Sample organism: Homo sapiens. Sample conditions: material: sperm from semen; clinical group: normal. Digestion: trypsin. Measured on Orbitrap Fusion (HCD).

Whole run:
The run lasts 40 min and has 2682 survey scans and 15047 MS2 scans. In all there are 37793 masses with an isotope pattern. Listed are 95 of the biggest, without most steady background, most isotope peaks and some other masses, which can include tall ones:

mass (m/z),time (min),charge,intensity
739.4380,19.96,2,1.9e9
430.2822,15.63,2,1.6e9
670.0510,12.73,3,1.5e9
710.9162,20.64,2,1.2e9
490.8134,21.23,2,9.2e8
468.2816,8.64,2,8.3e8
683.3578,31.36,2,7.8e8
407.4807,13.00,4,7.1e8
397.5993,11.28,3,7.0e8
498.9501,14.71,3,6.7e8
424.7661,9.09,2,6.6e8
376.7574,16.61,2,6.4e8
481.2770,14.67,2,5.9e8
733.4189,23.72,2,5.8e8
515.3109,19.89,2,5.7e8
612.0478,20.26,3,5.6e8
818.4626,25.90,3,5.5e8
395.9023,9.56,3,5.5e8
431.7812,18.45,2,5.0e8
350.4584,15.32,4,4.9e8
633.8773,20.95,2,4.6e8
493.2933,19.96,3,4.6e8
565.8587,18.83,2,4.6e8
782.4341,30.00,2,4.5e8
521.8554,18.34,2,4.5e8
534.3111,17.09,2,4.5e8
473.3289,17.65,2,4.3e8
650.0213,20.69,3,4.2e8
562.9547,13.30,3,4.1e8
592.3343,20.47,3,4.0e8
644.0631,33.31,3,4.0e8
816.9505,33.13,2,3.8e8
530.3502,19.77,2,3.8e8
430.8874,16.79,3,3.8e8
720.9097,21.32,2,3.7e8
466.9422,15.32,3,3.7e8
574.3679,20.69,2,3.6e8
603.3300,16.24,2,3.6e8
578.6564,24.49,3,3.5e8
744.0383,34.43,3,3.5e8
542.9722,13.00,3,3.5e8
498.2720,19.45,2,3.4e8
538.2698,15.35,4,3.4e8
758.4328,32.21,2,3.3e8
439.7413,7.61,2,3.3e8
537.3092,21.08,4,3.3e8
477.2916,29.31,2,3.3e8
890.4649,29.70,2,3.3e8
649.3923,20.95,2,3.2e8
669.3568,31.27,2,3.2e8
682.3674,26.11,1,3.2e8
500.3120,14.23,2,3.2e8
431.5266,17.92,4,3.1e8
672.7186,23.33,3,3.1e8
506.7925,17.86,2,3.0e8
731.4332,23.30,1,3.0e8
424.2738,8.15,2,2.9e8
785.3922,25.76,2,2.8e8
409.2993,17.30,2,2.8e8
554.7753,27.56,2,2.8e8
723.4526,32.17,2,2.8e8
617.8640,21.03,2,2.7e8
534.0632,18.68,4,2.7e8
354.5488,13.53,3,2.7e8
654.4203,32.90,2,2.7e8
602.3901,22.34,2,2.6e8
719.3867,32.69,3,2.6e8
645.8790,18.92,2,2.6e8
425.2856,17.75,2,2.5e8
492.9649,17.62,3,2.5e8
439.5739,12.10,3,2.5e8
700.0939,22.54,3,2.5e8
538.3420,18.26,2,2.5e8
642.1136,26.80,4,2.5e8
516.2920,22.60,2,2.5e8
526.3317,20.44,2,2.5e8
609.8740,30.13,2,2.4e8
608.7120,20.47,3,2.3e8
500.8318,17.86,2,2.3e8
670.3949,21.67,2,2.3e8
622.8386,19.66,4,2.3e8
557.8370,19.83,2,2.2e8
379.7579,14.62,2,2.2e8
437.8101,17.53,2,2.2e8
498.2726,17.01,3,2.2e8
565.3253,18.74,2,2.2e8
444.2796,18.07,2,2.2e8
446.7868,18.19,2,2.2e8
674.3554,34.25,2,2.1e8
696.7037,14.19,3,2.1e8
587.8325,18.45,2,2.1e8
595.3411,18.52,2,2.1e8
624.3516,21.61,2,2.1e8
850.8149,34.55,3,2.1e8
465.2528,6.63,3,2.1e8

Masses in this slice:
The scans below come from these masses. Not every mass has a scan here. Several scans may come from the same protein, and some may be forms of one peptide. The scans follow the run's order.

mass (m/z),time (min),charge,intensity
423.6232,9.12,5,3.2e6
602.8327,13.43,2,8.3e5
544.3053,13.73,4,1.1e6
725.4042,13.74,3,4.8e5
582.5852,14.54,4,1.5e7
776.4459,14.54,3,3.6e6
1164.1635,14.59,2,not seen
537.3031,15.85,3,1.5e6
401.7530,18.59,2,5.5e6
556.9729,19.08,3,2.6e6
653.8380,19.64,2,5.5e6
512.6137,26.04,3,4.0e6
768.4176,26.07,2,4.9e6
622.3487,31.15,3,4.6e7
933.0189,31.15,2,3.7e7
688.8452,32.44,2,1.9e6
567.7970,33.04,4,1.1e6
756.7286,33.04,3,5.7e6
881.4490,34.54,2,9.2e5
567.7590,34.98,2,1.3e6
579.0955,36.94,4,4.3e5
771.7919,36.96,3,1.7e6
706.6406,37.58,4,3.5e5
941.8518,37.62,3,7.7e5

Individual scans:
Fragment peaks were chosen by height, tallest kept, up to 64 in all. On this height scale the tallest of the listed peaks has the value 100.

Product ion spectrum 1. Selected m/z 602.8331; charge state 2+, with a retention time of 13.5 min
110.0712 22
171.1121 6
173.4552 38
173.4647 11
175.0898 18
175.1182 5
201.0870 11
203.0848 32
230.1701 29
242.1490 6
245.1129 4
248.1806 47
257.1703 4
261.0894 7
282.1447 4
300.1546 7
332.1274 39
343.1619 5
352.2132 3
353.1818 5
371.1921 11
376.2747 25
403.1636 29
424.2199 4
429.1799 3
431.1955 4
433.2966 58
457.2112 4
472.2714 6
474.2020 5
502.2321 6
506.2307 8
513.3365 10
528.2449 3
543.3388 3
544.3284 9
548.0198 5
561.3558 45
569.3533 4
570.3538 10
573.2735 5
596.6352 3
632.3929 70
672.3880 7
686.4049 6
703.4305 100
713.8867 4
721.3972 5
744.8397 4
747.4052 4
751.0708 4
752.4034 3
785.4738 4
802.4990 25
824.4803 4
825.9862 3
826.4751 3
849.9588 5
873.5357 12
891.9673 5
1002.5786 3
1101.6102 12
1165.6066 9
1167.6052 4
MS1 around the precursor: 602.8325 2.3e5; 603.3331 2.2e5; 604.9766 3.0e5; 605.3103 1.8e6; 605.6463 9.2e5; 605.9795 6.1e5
Top candidate: no peptide assigned

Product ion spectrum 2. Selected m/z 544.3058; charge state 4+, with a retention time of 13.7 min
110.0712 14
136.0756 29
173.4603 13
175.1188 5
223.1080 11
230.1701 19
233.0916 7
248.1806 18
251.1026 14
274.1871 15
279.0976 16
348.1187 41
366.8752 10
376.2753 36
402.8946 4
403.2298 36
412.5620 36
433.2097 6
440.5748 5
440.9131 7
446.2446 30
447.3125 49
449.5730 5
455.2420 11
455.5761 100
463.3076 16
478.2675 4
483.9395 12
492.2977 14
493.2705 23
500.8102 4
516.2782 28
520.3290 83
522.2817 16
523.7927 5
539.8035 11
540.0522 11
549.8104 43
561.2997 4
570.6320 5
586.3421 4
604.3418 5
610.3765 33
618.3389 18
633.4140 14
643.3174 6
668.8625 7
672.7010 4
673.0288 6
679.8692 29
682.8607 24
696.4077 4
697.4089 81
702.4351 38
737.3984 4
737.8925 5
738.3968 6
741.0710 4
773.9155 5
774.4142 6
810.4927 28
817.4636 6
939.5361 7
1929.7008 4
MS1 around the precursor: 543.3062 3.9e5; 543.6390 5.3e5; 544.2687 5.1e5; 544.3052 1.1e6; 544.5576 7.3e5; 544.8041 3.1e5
Top candidate: (tmt)-VC(cam)HK(tmt)DHEISYAK(tmt) (almost certain, 99%)
Protein: E3 ubiquitin-protein ligase UBR4 (UBR4, Q5T4S7)
Peak assignments:
immonium H 110.0712
immonium Y 136.0756
internal SY-CO 223.1080
whole tag 230.1701
internal SY-H2O 233.0916
internal SY 251.1026
b5+++ 366.8752
y1+ 376.2753
b6+++ 412.5620
y2+ 447.3125
b7+++ 455.5761
b4++ 492.2977
b8+++ 493.2705
b9+++ 522.2817
p-H2O++++ 539.8035
p-NH3++++ 540.0522
b5++ 549.8104
y3+ 610.3765
b6++ 618.3389
b7++ 682.8607
y4+ 697.4089
b9-H2O++ 773.9155
b9-H2O++ iso1 774.4142
y5+ 810.4927
y6+ 939.5361

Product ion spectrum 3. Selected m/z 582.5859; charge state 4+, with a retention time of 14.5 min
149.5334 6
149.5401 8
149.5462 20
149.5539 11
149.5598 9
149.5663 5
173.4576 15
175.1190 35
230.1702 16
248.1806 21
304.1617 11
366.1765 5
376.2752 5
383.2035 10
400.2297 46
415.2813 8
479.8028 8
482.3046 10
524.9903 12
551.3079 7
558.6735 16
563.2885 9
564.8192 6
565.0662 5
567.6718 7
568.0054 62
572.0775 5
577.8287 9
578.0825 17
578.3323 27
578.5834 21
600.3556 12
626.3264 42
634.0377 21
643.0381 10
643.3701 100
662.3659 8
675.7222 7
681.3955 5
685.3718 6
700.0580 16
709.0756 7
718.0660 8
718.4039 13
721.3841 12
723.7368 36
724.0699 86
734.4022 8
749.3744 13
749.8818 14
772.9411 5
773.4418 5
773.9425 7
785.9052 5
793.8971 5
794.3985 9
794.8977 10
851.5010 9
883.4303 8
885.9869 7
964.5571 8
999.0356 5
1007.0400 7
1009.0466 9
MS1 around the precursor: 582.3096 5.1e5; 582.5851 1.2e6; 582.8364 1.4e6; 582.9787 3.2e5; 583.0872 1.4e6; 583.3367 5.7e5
Top candidate: (tmt)-LK(tmt)EEK(tmt)EQEPEPQR (almost certain, 99%)
Protein: Leucine-rich repeat-containing protein 23 (LRRC23, Q53EV4)
Peak assignments:
y1+ 175.1190
whole tag 230.1702
y3-NH3+ 383.2035
y3+ 400.2297
b3++ 415.2813
b4++ 479.8028
b6+++ 482.3046
b7+++ 524.9903
b8+++ 568.0054
p-H2O++++ 578.0825
p-NH3++++ 578.3323
p-NH3++++ iso1 578.5834
b9+++ 600.3556
y5+ 626.3264
b10+++ 643.3701
y12+++ 662.3659
b11+++ 675.7222
y9++ 685.3718
b12+++ 718.4039
y10++ 749.8818
b8++ 851.5010
y7+ 883.4303
b10++ 964.5571

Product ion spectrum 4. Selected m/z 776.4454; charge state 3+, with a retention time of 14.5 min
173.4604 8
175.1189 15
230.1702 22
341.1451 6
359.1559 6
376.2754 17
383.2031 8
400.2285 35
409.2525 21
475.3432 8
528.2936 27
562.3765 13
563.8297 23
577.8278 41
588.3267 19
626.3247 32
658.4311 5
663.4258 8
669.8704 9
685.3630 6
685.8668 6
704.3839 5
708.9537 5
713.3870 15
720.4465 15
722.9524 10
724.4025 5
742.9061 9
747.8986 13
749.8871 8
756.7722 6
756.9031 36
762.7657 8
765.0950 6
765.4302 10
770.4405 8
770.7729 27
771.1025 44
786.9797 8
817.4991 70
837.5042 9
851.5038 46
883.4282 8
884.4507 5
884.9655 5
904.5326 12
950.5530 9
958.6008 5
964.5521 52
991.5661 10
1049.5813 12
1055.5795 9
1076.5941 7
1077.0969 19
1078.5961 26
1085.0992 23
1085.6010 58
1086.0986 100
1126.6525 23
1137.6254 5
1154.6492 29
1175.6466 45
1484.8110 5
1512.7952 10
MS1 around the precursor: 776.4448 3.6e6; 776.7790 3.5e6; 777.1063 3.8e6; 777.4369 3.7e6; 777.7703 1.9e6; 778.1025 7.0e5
The same neutral mass as scan 3, in a different charge state and at about the same time. Recurring here: scan 3's b8++, b10++, y1+, y3+, y5+, y7+, y9++ and y10++.
Top candidate: (tmt)-LK(tmt)EEK(tmt)EQEPEPQR (almost certain, 99%)
Protein: Leucine-rich repeat-containing protein 23 (LRRC23, Q53EV4)
Peak assignments:
y1+ 175.1189
whole tag 230.1702
y3-NH3+ 383.2031
y3+ 400.2285
y5+ 626.3247
b5++ 658.4311
y9++ 685.3630
y9++ iso1 685.8668
b6++ 722.9524
y10++ 749.8871
p-H2O+++ 770.4405
p-NH3+++ 770.7729
p-NH3+++ iso1 771.1025
b7++ 786.9797
b8++ 851.5038
y7+ 883.4282
b4+ 958.6008
b10++ 964.5521
b12++ 1077.0969

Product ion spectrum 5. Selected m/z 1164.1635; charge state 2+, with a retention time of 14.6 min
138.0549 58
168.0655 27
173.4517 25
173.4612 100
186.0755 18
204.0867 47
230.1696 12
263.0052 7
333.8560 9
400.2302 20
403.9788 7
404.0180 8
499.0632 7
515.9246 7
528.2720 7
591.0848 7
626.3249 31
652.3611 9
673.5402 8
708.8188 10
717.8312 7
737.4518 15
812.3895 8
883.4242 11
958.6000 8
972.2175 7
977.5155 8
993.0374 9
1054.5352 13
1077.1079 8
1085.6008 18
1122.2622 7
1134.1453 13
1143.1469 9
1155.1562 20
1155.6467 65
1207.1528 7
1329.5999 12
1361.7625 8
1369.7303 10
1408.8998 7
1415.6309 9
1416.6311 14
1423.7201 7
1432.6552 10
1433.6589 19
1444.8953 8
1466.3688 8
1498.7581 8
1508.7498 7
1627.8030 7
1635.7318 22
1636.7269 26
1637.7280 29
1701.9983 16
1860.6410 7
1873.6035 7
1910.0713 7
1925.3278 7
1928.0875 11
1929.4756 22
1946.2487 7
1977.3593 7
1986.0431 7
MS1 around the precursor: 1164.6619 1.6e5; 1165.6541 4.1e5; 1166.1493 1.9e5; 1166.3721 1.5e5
Same neutral mass as scan 4, at another charge and at about the same time. Recurring here: scan 4's b4+, b12++, y3+, y5+ and y7+.
Top candidate: (tmt)-LK(tmt)EEK(tmt)EQEPEPQR (almost certain, 99%)
Protein: Leucine-rich repeat-containing protein 23 (LRRC23, Q53EV4)
Peak assignments:
whole tag 230.1696
y3+ 400.2302
y5+ 626.3249
y7+ 883.4242
b4+ 958.6000
y12++ 993.0374
b12++ 1077.1079
p-H2O++ 1155.1562
p-NH3++ 1155.6467
y9+ 1369.7303
b6+ 1444.8953
y10+ 1498.7581
y11+ 1627.8030
b8+ 1701.9983
b10-H2O+ 1910.0713
b10+ 1928.0875

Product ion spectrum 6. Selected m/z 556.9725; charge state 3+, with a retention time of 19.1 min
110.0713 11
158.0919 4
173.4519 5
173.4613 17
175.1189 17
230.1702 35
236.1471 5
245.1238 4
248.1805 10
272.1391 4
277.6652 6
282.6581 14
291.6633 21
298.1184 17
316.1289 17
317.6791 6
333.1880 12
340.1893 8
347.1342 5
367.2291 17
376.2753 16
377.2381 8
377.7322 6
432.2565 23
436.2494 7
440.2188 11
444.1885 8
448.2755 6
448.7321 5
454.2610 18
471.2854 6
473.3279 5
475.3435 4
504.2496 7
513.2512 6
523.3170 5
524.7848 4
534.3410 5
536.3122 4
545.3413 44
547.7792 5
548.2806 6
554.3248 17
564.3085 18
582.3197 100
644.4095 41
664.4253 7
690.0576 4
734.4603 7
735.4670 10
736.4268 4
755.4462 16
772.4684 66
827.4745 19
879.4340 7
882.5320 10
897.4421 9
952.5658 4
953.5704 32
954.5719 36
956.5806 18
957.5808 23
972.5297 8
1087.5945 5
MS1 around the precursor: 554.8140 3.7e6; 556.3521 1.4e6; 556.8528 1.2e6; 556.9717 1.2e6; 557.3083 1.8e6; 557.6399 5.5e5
Top candidate: (tmt)-HSQPW(diox)QVLVASR (highly likely, 90%)
Protein: Prostate-specific antigen (KLK3, P07288)
Peak assignments:
immonium H 110.0713
y1-NH3+ 158.0919
y1+ 175.1189
whole tag 230.1702
y2-NH3+ 245.1238
b3-H2O++ 282.6581
b3++ 291.6633
internal PW(diox) 316.1289
y3+ 333.1880
b4++ 340.1893
internal W(diox)Q 347.1342
b1+ 367.2291
y7-H2O++ 377.7322
y4+ 432.2565
b2-H2O+ 436.2494
b5-H2O++ 440.2188
internal QPW(diox) 444.1885
b2+ 454.2610
b6-H2O++ 504.2496
b6++ 513.2512
y5+ 545.3413
a3+ 554.3248
b3-H2O+ 564.3085
b3+ 582.3197
y6+ 644.4095
y7-NH3+ 755.4462
y7+ 772.4684
b5-H2O+ 879.4340
b5+ 897.4421
y8-H2O+ 972.5297
y9+ 1087.5945

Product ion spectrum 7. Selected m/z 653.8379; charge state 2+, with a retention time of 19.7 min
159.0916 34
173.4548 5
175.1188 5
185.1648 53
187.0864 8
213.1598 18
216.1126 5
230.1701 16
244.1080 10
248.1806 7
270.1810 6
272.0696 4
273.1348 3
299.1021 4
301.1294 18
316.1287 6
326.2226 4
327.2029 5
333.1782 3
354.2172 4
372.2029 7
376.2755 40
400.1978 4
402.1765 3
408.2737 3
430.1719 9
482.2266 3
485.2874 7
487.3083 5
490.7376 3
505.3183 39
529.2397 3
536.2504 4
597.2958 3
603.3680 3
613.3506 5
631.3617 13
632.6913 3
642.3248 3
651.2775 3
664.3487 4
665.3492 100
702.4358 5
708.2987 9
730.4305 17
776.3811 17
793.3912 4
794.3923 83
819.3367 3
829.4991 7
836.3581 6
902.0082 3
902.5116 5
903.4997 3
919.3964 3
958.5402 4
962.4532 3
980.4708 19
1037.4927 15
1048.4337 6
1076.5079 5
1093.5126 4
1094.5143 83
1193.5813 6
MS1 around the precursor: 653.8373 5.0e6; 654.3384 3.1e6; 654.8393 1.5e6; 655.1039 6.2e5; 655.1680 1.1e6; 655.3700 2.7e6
Top candidate: IVGGWEC(cam)EK(tmt) (almost certain, 99%)
Protein: Prostate-specific antigen (KLK3, P07288) (or a close relative)
Peak assignments:
immonium W 159.0916
a2+ 185.1648
b2+ 213.1598
internal GW-CO 216.1126
whole tag 230.1701
internal GW 244.1080
b3+ 270.1810
internal GGW 301.1294
internal WE 316.1287
b4+ 327.2029
y1+ 376.2755
internal VGGW 400.1978
internal GGWE 430.1719
y5-NH3++ 482.2266
y2-H2O+ 487.3083
y5++ 490.7376
y2+ 505.3183
y8++ 597.2958
b6+ 642.3248
y3+ 665.3492
y4-H2O+ 776.3811
y4+ 794.3923
y5-H2O+ 962.4532
y5+ 980.4708
y6+ 1037.4927
y7-H2O+ 1076.5079
y7+ 1094.5143
y8+ 1193.5813

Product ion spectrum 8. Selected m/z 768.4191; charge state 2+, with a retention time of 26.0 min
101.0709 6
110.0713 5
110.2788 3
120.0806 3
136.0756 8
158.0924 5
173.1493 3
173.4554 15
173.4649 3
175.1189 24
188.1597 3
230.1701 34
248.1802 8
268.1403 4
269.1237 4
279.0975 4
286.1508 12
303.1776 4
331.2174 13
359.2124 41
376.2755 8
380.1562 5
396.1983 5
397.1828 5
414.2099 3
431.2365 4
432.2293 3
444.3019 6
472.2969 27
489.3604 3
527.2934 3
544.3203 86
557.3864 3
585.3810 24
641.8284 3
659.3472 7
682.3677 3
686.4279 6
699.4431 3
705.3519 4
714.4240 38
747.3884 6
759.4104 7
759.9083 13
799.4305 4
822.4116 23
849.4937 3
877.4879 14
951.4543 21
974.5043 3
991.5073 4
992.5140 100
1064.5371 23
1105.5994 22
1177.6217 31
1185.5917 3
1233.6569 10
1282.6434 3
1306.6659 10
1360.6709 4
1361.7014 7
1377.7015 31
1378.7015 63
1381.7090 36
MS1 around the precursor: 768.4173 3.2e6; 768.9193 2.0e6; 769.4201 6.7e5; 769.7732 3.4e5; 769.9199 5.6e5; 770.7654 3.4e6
Top candidate: (tmt)-ELLEYDLQQR (almost certain, 99%)
Protein: E3 ubiquitin-protein ligase UBR4 (UBR4, Q5T4S7)
Peak assignments:
immonium Q 101.0709
immonium Y 136.0756
y1-NH3+ 158.0924
y1+ 175.1189
whole tag 230.1701
internal YD 279.0975
y2-NH3+ 286.1508
y2+ 303.1776
a1+ 331.2174
b1+ 359.2124
y3-NH3+ 414.2099
y3+ 431.2365
a2+ 444.3019
b2+ 472.2969
y4-NH3+ 527.2934
y4+ 544.3203
a3+ 557.3864
b3+ 585.3810
y5+ 659.3472
a4+ 686.4279
b4+ 714.4240
p-H2O++ 759.4104
p-NH3++ 759.9083
y6+ 822.4116
a5+ 849.4937
b5+ 877.4879
y7+ 951.4543
b6-H2O+ 974.5043
b6+ 992.5140
y8+ 1064.5371
b7+ 1105.5994
y9+ 1177.6217
b8+ 1233.6569

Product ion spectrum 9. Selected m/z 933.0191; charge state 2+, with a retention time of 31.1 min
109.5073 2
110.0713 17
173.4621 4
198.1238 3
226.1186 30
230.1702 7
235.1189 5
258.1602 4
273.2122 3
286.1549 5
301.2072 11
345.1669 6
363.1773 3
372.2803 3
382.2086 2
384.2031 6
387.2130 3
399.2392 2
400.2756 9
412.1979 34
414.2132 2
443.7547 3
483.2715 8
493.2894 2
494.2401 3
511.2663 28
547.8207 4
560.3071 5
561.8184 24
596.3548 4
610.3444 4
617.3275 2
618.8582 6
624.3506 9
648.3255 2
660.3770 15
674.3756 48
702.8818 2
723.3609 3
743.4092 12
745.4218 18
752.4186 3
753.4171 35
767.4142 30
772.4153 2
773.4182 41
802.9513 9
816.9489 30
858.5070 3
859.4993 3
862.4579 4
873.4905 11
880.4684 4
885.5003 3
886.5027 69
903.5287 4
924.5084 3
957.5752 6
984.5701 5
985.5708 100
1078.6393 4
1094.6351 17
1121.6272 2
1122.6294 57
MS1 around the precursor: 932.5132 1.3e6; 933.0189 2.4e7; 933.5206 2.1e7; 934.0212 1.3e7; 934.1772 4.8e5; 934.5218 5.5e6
Top candidate: (tmt)-AVC(cam)GGVLVHPQWVLT (almost certain, 99%)
Protein: Prostate-specific antigen (KLK3, P07288)
Peak assignments:
immonium H 110.0713
internal PQ-CO 198.1238
internal PQ 226.1186
whole tag 230.1702
internal HP 235.1189
internal WV-CO 258.1602
a1+ 273.2122
internal WV 286.1549
b1+ 301.2072
internal HPQ 363.1773
a2+ 372.2803
internal WVL 399.2392
b2+ 400.2756
internal PQW 412.1979
internal QWV 414.2132
internal PQWV 511.2663
b3+ 560.3071
b9++ 561.8184
b10++ 610.3444
b4+ 617.3275
internal PQWVL 624.3506
b11++ 674.3756
y6+ 743.4092
a6+ 745.4218
b12++ 767.4142
b6+ 773.4182
b13++ 816.9489
a7+ 858.5070
y7-H2O+ 862.4579
b14++ 873.4905
y7+ 880.4684
b7+ 886.5027
p-NH3++ 924.5084
a8+ 957.5752
b8+ 985.5708
a9+ 1094.6351
b9+ 1122.6294

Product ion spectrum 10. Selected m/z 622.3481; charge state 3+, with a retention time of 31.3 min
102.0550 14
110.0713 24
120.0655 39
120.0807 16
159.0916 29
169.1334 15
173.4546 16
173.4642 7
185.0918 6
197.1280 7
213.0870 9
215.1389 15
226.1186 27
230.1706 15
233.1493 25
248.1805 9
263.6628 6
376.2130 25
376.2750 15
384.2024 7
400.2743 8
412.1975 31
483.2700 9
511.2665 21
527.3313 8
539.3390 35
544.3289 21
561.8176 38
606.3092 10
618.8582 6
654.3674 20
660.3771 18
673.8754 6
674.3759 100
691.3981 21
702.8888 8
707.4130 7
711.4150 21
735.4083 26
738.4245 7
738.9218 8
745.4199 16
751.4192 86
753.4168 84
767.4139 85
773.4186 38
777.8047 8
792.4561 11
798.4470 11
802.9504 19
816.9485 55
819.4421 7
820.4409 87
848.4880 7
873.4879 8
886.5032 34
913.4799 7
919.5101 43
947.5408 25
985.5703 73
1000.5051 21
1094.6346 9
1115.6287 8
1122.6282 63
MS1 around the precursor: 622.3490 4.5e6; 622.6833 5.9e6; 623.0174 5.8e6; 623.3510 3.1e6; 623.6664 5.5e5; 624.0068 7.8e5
The same neutral mass as scan 9, at another charge and at about the same time. Shared peaks include scan 9's b7+, b8+, b9+, b9++, b11++, b12++, b13++ and b14++.
Top candidate: (tmt)-AVC(cam)GGVLVHPQWVLT (almost certain, 99%)
Protein: Prostate-specific antigen (KLK3, P07288)
Peak assignments:
y1-H2O+ 102.0550
immonium H 110.0713
y1+ 120.0655
immonium W 159.0916
y2-H2O+ 215.1389
internal PQ 226.1186
whole tag 230.1706
y2+ 233.1493
b2+ 400.2743
internal PQW 412.1975
internal PQWV 511.2665
b9++ 561.8176
b11++ 674.3759
a6+ 745.4199
b12++ 767.4139
b6+ 773.4186
b13++ 816.9485
b14++ 873.4879
b7+ 886.5032
b8+ 985.5703
a9+ 1094.6346
b9+ 1122.6282

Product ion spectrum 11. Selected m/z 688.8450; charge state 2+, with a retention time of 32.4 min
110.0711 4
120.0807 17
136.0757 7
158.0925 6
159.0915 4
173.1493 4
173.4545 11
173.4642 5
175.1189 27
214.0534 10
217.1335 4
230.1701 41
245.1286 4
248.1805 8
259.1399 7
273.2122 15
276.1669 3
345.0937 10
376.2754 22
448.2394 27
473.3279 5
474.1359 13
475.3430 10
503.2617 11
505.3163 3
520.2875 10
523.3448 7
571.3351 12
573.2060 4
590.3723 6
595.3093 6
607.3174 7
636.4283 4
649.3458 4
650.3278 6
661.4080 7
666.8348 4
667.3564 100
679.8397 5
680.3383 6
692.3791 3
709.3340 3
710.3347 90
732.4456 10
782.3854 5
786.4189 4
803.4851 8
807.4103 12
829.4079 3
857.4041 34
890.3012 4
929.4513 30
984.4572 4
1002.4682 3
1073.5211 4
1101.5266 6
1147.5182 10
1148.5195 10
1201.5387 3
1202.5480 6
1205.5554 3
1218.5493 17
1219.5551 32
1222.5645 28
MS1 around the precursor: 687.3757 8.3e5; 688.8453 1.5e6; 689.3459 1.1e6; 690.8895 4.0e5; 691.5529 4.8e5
Top candidate: (tmt)-W(diox)FDFPFTR (highly likely, 90%)
Protein: E3 ubiquitin-protein ligase UBR4 (UBR4, Q5T4S7)
Peak assignments:
immonium F 120.0807
y1-NH3+ 158.0925
immonium W 159.0915
y1+ 175.1189
internal FP-CO 217.1335
whole tag 230.1701
internal FP 245.1286
y2-NH3+ 259.1399
y2+ 276.1669
b1+ 448.2394
y4-NH3+ 503.2617
y4+ 520.2875
b2+ 595.3093
y5-H2O+ 649.3458
y5-NH3+ 650.3278
y5+ 667.3564
p-H2O++ 679.8397
p-NH3++ 680.3383
b3+ 710.3347
y6+ 782.3854
a4+ 829.4079
b4+ 857.4041
y7+ 929.4513
b6+ 1101.5266

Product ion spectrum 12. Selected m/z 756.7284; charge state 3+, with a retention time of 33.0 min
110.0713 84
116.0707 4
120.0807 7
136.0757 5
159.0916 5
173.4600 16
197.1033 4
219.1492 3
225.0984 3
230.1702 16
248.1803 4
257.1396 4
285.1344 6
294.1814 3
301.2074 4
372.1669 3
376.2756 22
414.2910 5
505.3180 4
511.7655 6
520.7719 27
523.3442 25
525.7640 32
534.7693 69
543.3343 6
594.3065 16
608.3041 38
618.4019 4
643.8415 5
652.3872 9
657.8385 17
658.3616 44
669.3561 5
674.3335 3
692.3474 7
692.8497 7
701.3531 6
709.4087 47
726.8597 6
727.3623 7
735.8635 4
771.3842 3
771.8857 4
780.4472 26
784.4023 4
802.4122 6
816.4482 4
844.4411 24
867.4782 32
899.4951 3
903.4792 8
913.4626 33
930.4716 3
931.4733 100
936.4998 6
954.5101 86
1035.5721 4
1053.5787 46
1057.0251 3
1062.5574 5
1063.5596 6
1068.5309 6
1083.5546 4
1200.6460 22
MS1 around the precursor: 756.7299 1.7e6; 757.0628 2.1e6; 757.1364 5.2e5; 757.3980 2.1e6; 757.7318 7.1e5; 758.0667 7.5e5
Top candidate: (tmt)-AIEDWSHFVSSAGEFK(tmt) (almost certain, 99%)
Protein: Sperm microtubule inner protein 8 (SPMIP8, Q6URK8)
Peak assignments:
immonium H 110.0713
immonium F 120.0807
immonium W 159.0916
internal SH-CO 197.1033
internal SH 225.0984
whole tag 230.1702
internal HF-CO 257.1396
internal HF 285.1344
b1+ 301.2074
internal SHF 372.1669
y1+ 376.2756
b2+ 414.2910
y2+ 523.3442
b7-H2O++ 525.7640
b7++ 534.7693
b3+ 543.3343
b8++ 608.3041
y3+ 652.3872
b9++ 657.8385
b4+ 658.3616
y10++ 669.3561
b10-H2O++ 692.3474
b10-H2O++ iso1 692.8497
b10++ 701.3531
y4+ 709.4087
b11-H2O++ 735.8635
b12-H2O++ 771.3842
b12-H2O++ iso1 771.8857
y5+ 780.4472
a5+ 816.4482
b5+ 844.4411
y6+ 867.4782
a6+ 903.4792
b6-H2O+ 913.4626
b6+ 931.4733
y7-H2O+ 936.4998
y7+ 954.5101
y8-H2O+ 1035.5721
y8+ 1053.5787
b7+ 1068.5309
y9+ 1200.6460

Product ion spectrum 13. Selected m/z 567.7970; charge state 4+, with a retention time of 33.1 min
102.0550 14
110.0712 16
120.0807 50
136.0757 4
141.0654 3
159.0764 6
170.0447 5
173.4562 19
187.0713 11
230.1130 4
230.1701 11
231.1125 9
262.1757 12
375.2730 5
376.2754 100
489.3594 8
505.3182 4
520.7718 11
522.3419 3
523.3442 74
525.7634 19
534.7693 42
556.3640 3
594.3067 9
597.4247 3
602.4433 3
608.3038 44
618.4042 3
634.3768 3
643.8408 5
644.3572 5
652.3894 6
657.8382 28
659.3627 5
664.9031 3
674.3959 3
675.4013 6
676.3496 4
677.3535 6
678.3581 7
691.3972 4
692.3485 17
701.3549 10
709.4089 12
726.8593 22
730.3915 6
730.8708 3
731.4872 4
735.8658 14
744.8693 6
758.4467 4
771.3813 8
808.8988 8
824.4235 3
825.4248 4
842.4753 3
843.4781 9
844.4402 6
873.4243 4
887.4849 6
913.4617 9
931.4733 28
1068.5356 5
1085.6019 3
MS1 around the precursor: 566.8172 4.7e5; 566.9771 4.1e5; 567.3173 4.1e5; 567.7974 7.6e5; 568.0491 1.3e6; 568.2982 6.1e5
Same neutral mass as scan 12, in a different charge state and at about the same time. Shared peaks include scan 12's b7++, b8++, b9++, b10++, y1+, y2+, y3+ and y4+.
Top candidate: (tmt)-AIEDWSHFVSSAGEFK(tmt) (almost certain, 99%)
Protein: Sperm microtubule inner protein 8 (SPMIP8, Q6URK8)
Peak assignments:
immonium E 102.0550
immonium H 110.0712
immonium F 120.0807
internal SA-H2O 141.0654
internal SA 159.0764
internal GE 187.0713
whole tag 230.1701
y2++ 262.1757
y1+ 376.2754
y2+ 523.3442
b7-H2O++ 525.7634
b7++ 534.7693
b8++ 608.3038
y3-H2O+ 634.3768
y3+ 652.3894
b9++ 657.8382
y4-H2O+ 691.3972
b10-H2O++ 692.3485
b10++ 701.3549
y4+ 709.4089
b11-H2O++ 735.8658
b11++ 744.8693
b12-H2O++ 771.3813
b13++ 808.8988
b5+ 844.4402
b14++ 873.4243
b6-H2O+ 913.4617
b6+ 931.4733
b7+ 1068.5356

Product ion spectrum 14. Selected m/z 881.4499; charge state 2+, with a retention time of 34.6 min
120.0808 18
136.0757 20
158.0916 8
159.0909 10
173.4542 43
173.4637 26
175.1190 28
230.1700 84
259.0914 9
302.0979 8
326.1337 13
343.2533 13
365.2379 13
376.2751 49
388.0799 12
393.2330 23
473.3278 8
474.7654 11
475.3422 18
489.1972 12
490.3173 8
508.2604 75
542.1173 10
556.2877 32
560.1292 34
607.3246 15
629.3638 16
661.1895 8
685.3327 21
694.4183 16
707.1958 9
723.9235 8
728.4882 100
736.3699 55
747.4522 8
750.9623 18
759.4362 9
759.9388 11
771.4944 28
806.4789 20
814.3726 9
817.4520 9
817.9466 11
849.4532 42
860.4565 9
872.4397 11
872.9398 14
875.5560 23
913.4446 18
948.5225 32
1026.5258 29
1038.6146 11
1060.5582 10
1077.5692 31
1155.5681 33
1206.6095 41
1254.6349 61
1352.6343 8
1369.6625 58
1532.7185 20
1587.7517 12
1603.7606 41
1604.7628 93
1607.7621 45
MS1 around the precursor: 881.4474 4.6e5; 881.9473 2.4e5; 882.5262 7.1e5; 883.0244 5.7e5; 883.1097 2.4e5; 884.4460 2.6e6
Top candidate: (tmt)-YDVEIVEEYFAR (almost certain, 99%)
Protein: E3 ubiquitin-protein ligase UBR4 (UBR4, Q5T4S7)
Peak assignments:
immonium F 120.0808
immonium Y 136.0757
y1-NH3+ 158.0916
y1+ 175.1190
whole tag 230.1700
internal EE 259.0914
a1+ 365.2379
b1+ 393.2330
b2+ 508.2604
y4+ 556.2877
b3+ 607.3246
y5+ 685.3327
b4+ 736.3699
y6+ 814.3726
b5+ 849.4532
p-H2O++ 872.4397
p-NH3++ 872.9398
y7+ 913.4446
b6+ 948.5225
y8+ 1026.5258
b7+ 1077.5692
y9+ 1155.5681
b8+ 1206.6095
y10+ 1254.6349
y11-NH3+ 1352.6343
b9+ 1369.6625

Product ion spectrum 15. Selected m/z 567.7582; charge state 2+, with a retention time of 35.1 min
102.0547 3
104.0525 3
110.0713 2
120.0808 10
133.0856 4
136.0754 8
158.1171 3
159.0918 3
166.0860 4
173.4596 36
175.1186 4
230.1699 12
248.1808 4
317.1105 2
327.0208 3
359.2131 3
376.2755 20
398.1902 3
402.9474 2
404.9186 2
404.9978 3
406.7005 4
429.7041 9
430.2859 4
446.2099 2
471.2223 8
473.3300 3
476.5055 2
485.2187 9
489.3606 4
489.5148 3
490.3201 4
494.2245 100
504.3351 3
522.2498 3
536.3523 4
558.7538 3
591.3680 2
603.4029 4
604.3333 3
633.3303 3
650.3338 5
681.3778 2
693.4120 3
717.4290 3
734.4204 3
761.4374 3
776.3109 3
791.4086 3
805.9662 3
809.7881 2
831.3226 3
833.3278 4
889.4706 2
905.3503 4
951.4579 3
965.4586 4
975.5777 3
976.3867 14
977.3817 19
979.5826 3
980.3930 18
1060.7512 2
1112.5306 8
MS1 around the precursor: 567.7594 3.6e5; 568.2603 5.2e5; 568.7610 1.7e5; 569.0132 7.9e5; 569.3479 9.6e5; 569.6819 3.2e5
Top candidate: none found

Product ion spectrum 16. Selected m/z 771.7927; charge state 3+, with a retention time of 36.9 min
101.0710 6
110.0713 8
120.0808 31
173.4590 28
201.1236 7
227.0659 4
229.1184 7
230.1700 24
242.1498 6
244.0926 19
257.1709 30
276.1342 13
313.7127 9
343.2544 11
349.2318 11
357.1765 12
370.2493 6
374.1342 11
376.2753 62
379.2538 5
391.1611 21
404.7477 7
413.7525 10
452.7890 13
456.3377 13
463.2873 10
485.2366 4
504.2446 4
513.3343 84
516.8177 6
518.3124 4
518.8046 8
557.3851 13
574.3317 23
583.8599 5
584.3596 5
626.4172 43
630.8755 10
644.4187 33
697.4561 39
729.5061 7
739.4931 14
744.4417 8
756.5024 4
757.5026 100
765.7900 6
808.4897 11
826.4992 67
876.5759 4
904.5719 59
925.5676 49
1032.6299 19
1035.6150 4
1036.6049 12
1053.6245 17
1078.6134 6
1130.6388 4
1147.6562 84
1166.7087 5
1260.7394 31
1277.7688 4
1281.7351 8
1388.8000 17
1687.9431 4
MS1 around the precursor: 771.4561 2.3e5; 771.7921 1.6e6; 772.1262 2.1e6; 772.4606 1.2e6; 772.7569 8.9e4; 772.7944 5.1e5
Top candidate: (tmt)-LLTSLFQDLQVEALHK(tmt) (almost certain, 99%)
Protein: E3 ubiquitin-protein ligase UBR4 (UBR4, Q5T4S7)
Peak assignments:
immonium Q 101.0710
immonium H 110.0713
immonium F 120.0808
internal SL 201.1236
internal DL 229.1184
whole tag 230.1700
internal LQ 242.1498
internal QD 244.0926
y2++ 257.1709
internal FQ 276.1342
y3++ 313.7127
b1+ 343.2544
y4++ 349.2318
internal QDL 357.1765
y1+ 376.2753
internal FQD 391.1611
y5-H2O++ 404.7477
y5++ 413.7525
b2+ 456.3377
y6++ 463.2873
internal QDLQ 485.2366
internal LFQD 504.2446
y2+ 513.3343
y7-H2O++ 518.3124
y7-NH3++ 518.8046
b3+ 557.3851
y8++ 583.8599
y8++ iso1 584.3596
y3+ 626.4172
b4+ 644.4187
y4+ 697.4561
a5+ 729.5061
b5-H2O+ 739.4931
b5+ 757.5026
p-H2O+++ 765.7900
y5-H2O+ 808.4897
y5+ 826.4992
a6+ 876.5759
b6+ 904.5719
y6+ 925.5676
b7+ 1032.6299
y7-H2O+ 1035.6150
y7-NH3+ 1036.6049
y7+ 1053.6245
b8-NH3+ 1130.6388
b8+ 1147.6562
y8+ 1166.7087
b9+ 1260.7394
y9+ 1281.7351
b10+ 1388.8000
b13+ 1687.9431

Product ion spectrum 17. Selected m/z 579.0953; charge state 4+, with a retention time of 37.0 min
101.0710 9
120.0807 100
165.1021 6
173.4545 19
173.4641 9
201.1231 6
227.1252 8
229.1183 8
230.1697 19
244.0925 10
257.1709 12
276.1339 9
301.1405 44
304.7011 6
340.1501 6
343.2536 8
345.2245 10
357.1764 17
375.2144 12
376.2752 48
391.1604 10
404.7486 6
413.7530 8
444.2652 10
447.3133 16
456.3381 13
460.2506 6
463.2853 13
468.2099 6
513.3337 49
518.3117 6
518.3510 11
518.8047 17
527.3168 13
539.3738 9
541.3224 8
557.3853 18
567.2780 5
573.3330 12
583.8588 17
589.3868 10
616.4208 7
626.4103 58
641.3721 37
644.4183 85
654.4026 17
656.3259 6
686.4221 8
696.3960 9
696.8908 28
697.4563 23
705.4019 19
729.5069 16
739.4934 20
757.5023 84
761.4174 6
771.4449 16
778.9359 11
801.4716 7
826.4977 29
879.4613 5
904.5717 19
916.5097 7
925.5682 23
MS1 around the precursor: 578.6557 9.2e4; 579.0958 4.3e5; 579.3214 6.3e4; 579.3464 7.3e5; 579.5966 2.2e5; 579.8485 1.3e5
The same neutral mass as scan 16, in a different charge state and at about the same time. The peaks in common include that scan's y2+, y2++, y4+, y5+, y5++, y6+, y6++ and y8++.
Top candidate: (tmt)-LLTSLFQDLQVEALHK(tmt) (almost certain, 99%)
Protein: E3 ubiquitin-protein ligase UBR4 (UBR4, Q5T4S7)
Peak assignments:
immonium Q 101.0710
immonium F 120.0807
internal SL 201.1231
internal DL 229.1183
whole tag 230.1697
internal QD 244.0925
y2++ 257.1709
internal FQ 276.1339
b1+ 343.2536
internal QDL 357.1764
y1+ 376.2752
internal FQD 391.1604
y5-H2O++ 404.7486
y5++ 413.7530
b2+ 456.3381
y6++ 463.2853
y2+ 513.3337
y7-H2O++ 518.3117
y7-NH3++ 518.8047
y7++ 527.3168
b3-H2O+ 539.3738
b3+ 557.3853
y8++ 583.8588
a4+ 616.4208
y9++ 641.3721
b4+ 644.4183
y10-H2O++ 696.3960
y10-NH3++ 696.8908
y4+ 697.4563
y10++ 705.4019
a5+ 729.5069
b5-H2O+ 739.4934
b5+ 757.5023
y11++ 778.9359
y5+ 826.4977
b6+ 904.5717
y6+ 925.5682

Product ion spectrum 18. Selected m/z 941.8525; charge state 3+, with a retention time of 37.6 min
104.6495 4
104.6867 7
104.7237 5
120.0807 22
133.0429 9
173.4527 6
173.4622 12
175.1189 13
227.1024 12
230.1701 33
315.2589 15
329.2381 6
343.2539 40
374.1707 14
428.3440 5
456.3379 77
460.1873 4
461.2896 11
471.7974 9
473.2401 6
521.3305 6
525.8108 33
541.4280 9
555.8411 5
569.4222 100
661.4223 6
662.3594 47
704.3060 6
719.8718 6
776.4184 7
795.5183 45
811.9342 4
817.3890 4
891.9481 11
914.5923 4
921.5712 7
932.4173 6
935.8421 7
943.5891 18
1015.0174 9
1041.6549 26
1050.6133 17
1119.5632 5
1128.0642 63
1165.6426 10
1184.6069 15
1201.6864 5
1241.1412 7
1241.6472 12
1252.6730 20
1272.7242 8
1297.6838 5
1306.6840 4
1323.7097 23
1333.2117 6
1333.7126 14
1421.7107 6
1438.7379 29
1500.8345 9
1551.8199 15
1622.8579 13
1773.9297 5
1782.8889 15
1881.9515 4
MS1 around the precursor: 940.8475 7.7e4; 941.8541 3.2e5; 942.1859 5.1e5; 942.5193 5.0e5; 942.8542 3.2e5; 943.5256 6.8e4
Top candidate: (tmt)-LIIPEFVC(cam)ALDASDEFLK(tmt)ER (almost certain, 99%)
Protein: Adenylate kinase 7 (AK7, Q96M32)
Peak assignments:
immonium F 120.0807
immonium C(cam) 133.0429
y1+ 175.1189
internal PE 227.1024
whole tag 230.1701
a1+ 315.2589
b1+ 343.2539
internal PEF 374.1707
a2+ 428.3440
b2+ 456.3379
internal C(cam)ALD 460.1873
y5++ 461.2896
internal PEFV 473.2401
y6++ 525.8108
a3+ 541.4280
b3+ 569.4222
y3+ 661.4223
y9++ 662.3594
internal PEFVC(cam)A 704.3060
y10++ 719.8718
y11++ 776.4184
b5+ 795.5183
y12++ 811.9342
y13++ 891.9481
y5+ 921.5712
p-H2O+++ 935.8421
y15++ 1015.0174
b7+ 1041.6549
y6+ 1050.6133
y17++ 1128.0642
y7+ 1165.6426
y18++ 1184.6069
b8+ 1201.6864
y19++ 1241.1412
y19++ iso1 1241.6472
y8+ 1252.6730
b9+ 1272.7242
y9-NH3+ 1306.6840
y9+ 1323.7097
y10-NH3+ 1421.7107
y10+ 1438.7379
b11+ 1500.8345
y11+ 1551.8199
y12+ 1622.8579
b14+ 1773.9297
y13+ 1782.8889
y14+ 1881.9515

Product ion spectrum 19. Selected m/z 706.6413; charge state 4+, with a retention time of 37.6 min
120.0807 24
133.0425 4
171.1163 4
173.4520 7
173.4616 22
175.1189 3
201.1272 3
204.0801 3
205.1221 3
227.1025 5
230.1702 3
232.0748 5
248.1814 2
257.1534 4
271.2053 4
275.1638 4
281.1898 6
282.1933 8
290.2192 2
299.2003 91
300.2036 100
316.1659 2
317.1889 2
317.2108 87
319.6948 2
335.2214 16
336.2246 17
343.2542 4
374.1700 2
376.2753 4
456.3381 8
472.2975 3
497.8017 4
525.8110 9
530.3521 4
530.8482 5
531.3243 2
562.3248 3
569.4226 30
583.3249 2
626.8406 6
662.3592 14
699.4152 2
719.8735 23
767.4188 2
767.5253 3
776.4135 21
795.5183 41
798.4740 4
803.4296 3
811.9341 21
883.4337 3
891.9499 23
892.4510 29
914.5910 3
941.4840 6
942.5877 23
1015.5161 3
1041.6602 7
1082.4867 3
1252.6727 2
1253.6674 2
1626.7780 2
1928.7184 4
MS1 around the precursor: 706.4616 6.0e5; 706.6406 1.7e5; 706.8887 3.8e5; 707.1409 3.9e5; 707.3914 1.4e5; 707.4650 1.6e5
Same neutral mass as scan 18, at another charge and at about the same time. Recurring here: scan 18's y1+, y6++, y8+, y9++, y10++, y11++, y12++ and y13++.
Top candidate: (tmt)-LIIPEFVC(cam)ALDASDEFLK(tmt)ER (almost certain, 99%)
Protein: Adenylate kinase 7 (AK7, Q96M32)
Peak assignments:
immonium F 120.0807
immonium C(cam) 133.0425
y1+ 175.1189
whole tag 230.1702
b1+ 343.2542
internal PEF 374.1700
b2+ 456.3381
y6++ 525.8110
b3+ 569.4226
y7++ 583.3249
y8++ 626.8406
y9++ 662.3592
y10++ 719.8735
a5+ 767.5253
y11++ 776.4135
b5+ 795.5183
y12++ 811.9341
y13-NH3++ 883.4337
y13++ 891.9499
y13++ iso1 892.4510
a6+ 914.5910
y14++ 941.4840
b6+ 942.5877
b7+ 1041.6602
y8+ 1252.6727
y8+ iso1 1253.6674

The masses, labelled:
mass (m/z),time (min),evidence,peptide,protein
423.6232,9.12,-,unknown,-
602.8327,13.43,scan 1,unknown,-
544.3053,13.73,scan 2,(tmt)-VC(cam)HK(tmt)DHEISYAK(tmt),UBR4
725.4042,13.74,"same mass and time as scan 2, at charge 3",(tmt)-VC(cam)HK(tmt)DHEISYAK(tmt),UBR4
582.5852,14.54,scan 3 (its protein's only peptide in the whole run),(tmt)-LK(tmt)EEK(tmt)EQEPEPQR,LRRC23 (rests on one peptide)
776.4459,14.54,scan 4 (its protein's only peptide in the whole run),(tmt)-LK(tmt)EEK(tmt)EQEPEPQR,LRRC23 (rests on one peptide)
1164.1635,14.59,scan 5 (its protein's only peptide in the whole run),(tmt)-LK(tmt)EEK(tmt)EQEPEPQR,LRRC23 (rests on one peptide)
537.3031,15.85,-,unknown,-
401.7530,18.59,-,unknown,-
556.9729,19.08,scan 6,(tmt)-HSQPW(diox)QVLVASR,KLK3
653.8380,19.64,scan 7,IVGGWEC(cam)EK(tmt),KLK3 (or a close relative)
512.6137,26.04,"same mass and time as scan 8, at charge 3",(tmt)-ELLEYDLQQR,UBR4
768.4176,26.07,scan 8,(tmt)-ELLEYDLQQR,UBR4
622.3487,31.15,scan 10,(tmt)-AVC(cam)GGVLVHPQWVLT,KLK3
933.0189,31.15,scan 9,(tmt)-AVC(cam)GGVLVHPQWVLT,KLK3
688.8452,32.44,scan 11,(tmt)-W(diox)FDFPFTR,UBR4
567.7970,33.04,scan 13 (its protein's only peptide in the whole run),(tmt)-AIEDWSHFVSSAGEFK(tmt),SPMIP8 (rests on one peptide)
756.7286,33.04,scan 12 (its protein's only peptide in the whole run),(tmt)-AIEDWSHFVSSAGEFK(tmt),SPMIP8 (rests on one peptide)
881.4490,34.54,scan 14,(tmt)-YDVEIVEEYFAR,UBR4
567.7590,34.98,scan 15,unknown,-
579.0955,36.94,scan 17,(tmt)-LLTSLFQDLQVEALHK(tmt),UBR4
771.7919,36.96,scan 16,(tmt)-LLTSLFQDLQVEALHK(tmt),UBR4
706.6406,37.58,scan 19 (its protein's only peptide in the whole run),(tmt)-LIIPEFVC(cam)ALDASDEFLK(tmt)ER,AK7 (rests on one peptide)
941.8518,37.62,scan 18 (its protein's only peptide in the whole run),(tmt)-LIIPEFVC(cam)ALDASDEFLK(tmt)ER,AK7 (rests on one peptide)

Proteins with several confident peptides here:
- Scans 2, 8, 11, 14, 16 and 17: 5 peptides of E3 ubiquitin-protein ligase UBR4 (UBR4, Q5T4S7). These scans cover residues 483-498, 1085-1096, 1697-1708, 2384-2391 and 3827-3836 of its 5183 residues.
- Scans 6, 7, 9 and 10: 3 peptides of Prostate-specific antigen (KLK3, P07288). These scans cover residues 25-45 and 48-62 of its 261 residues. 1 of the peptides could also come from a close relative.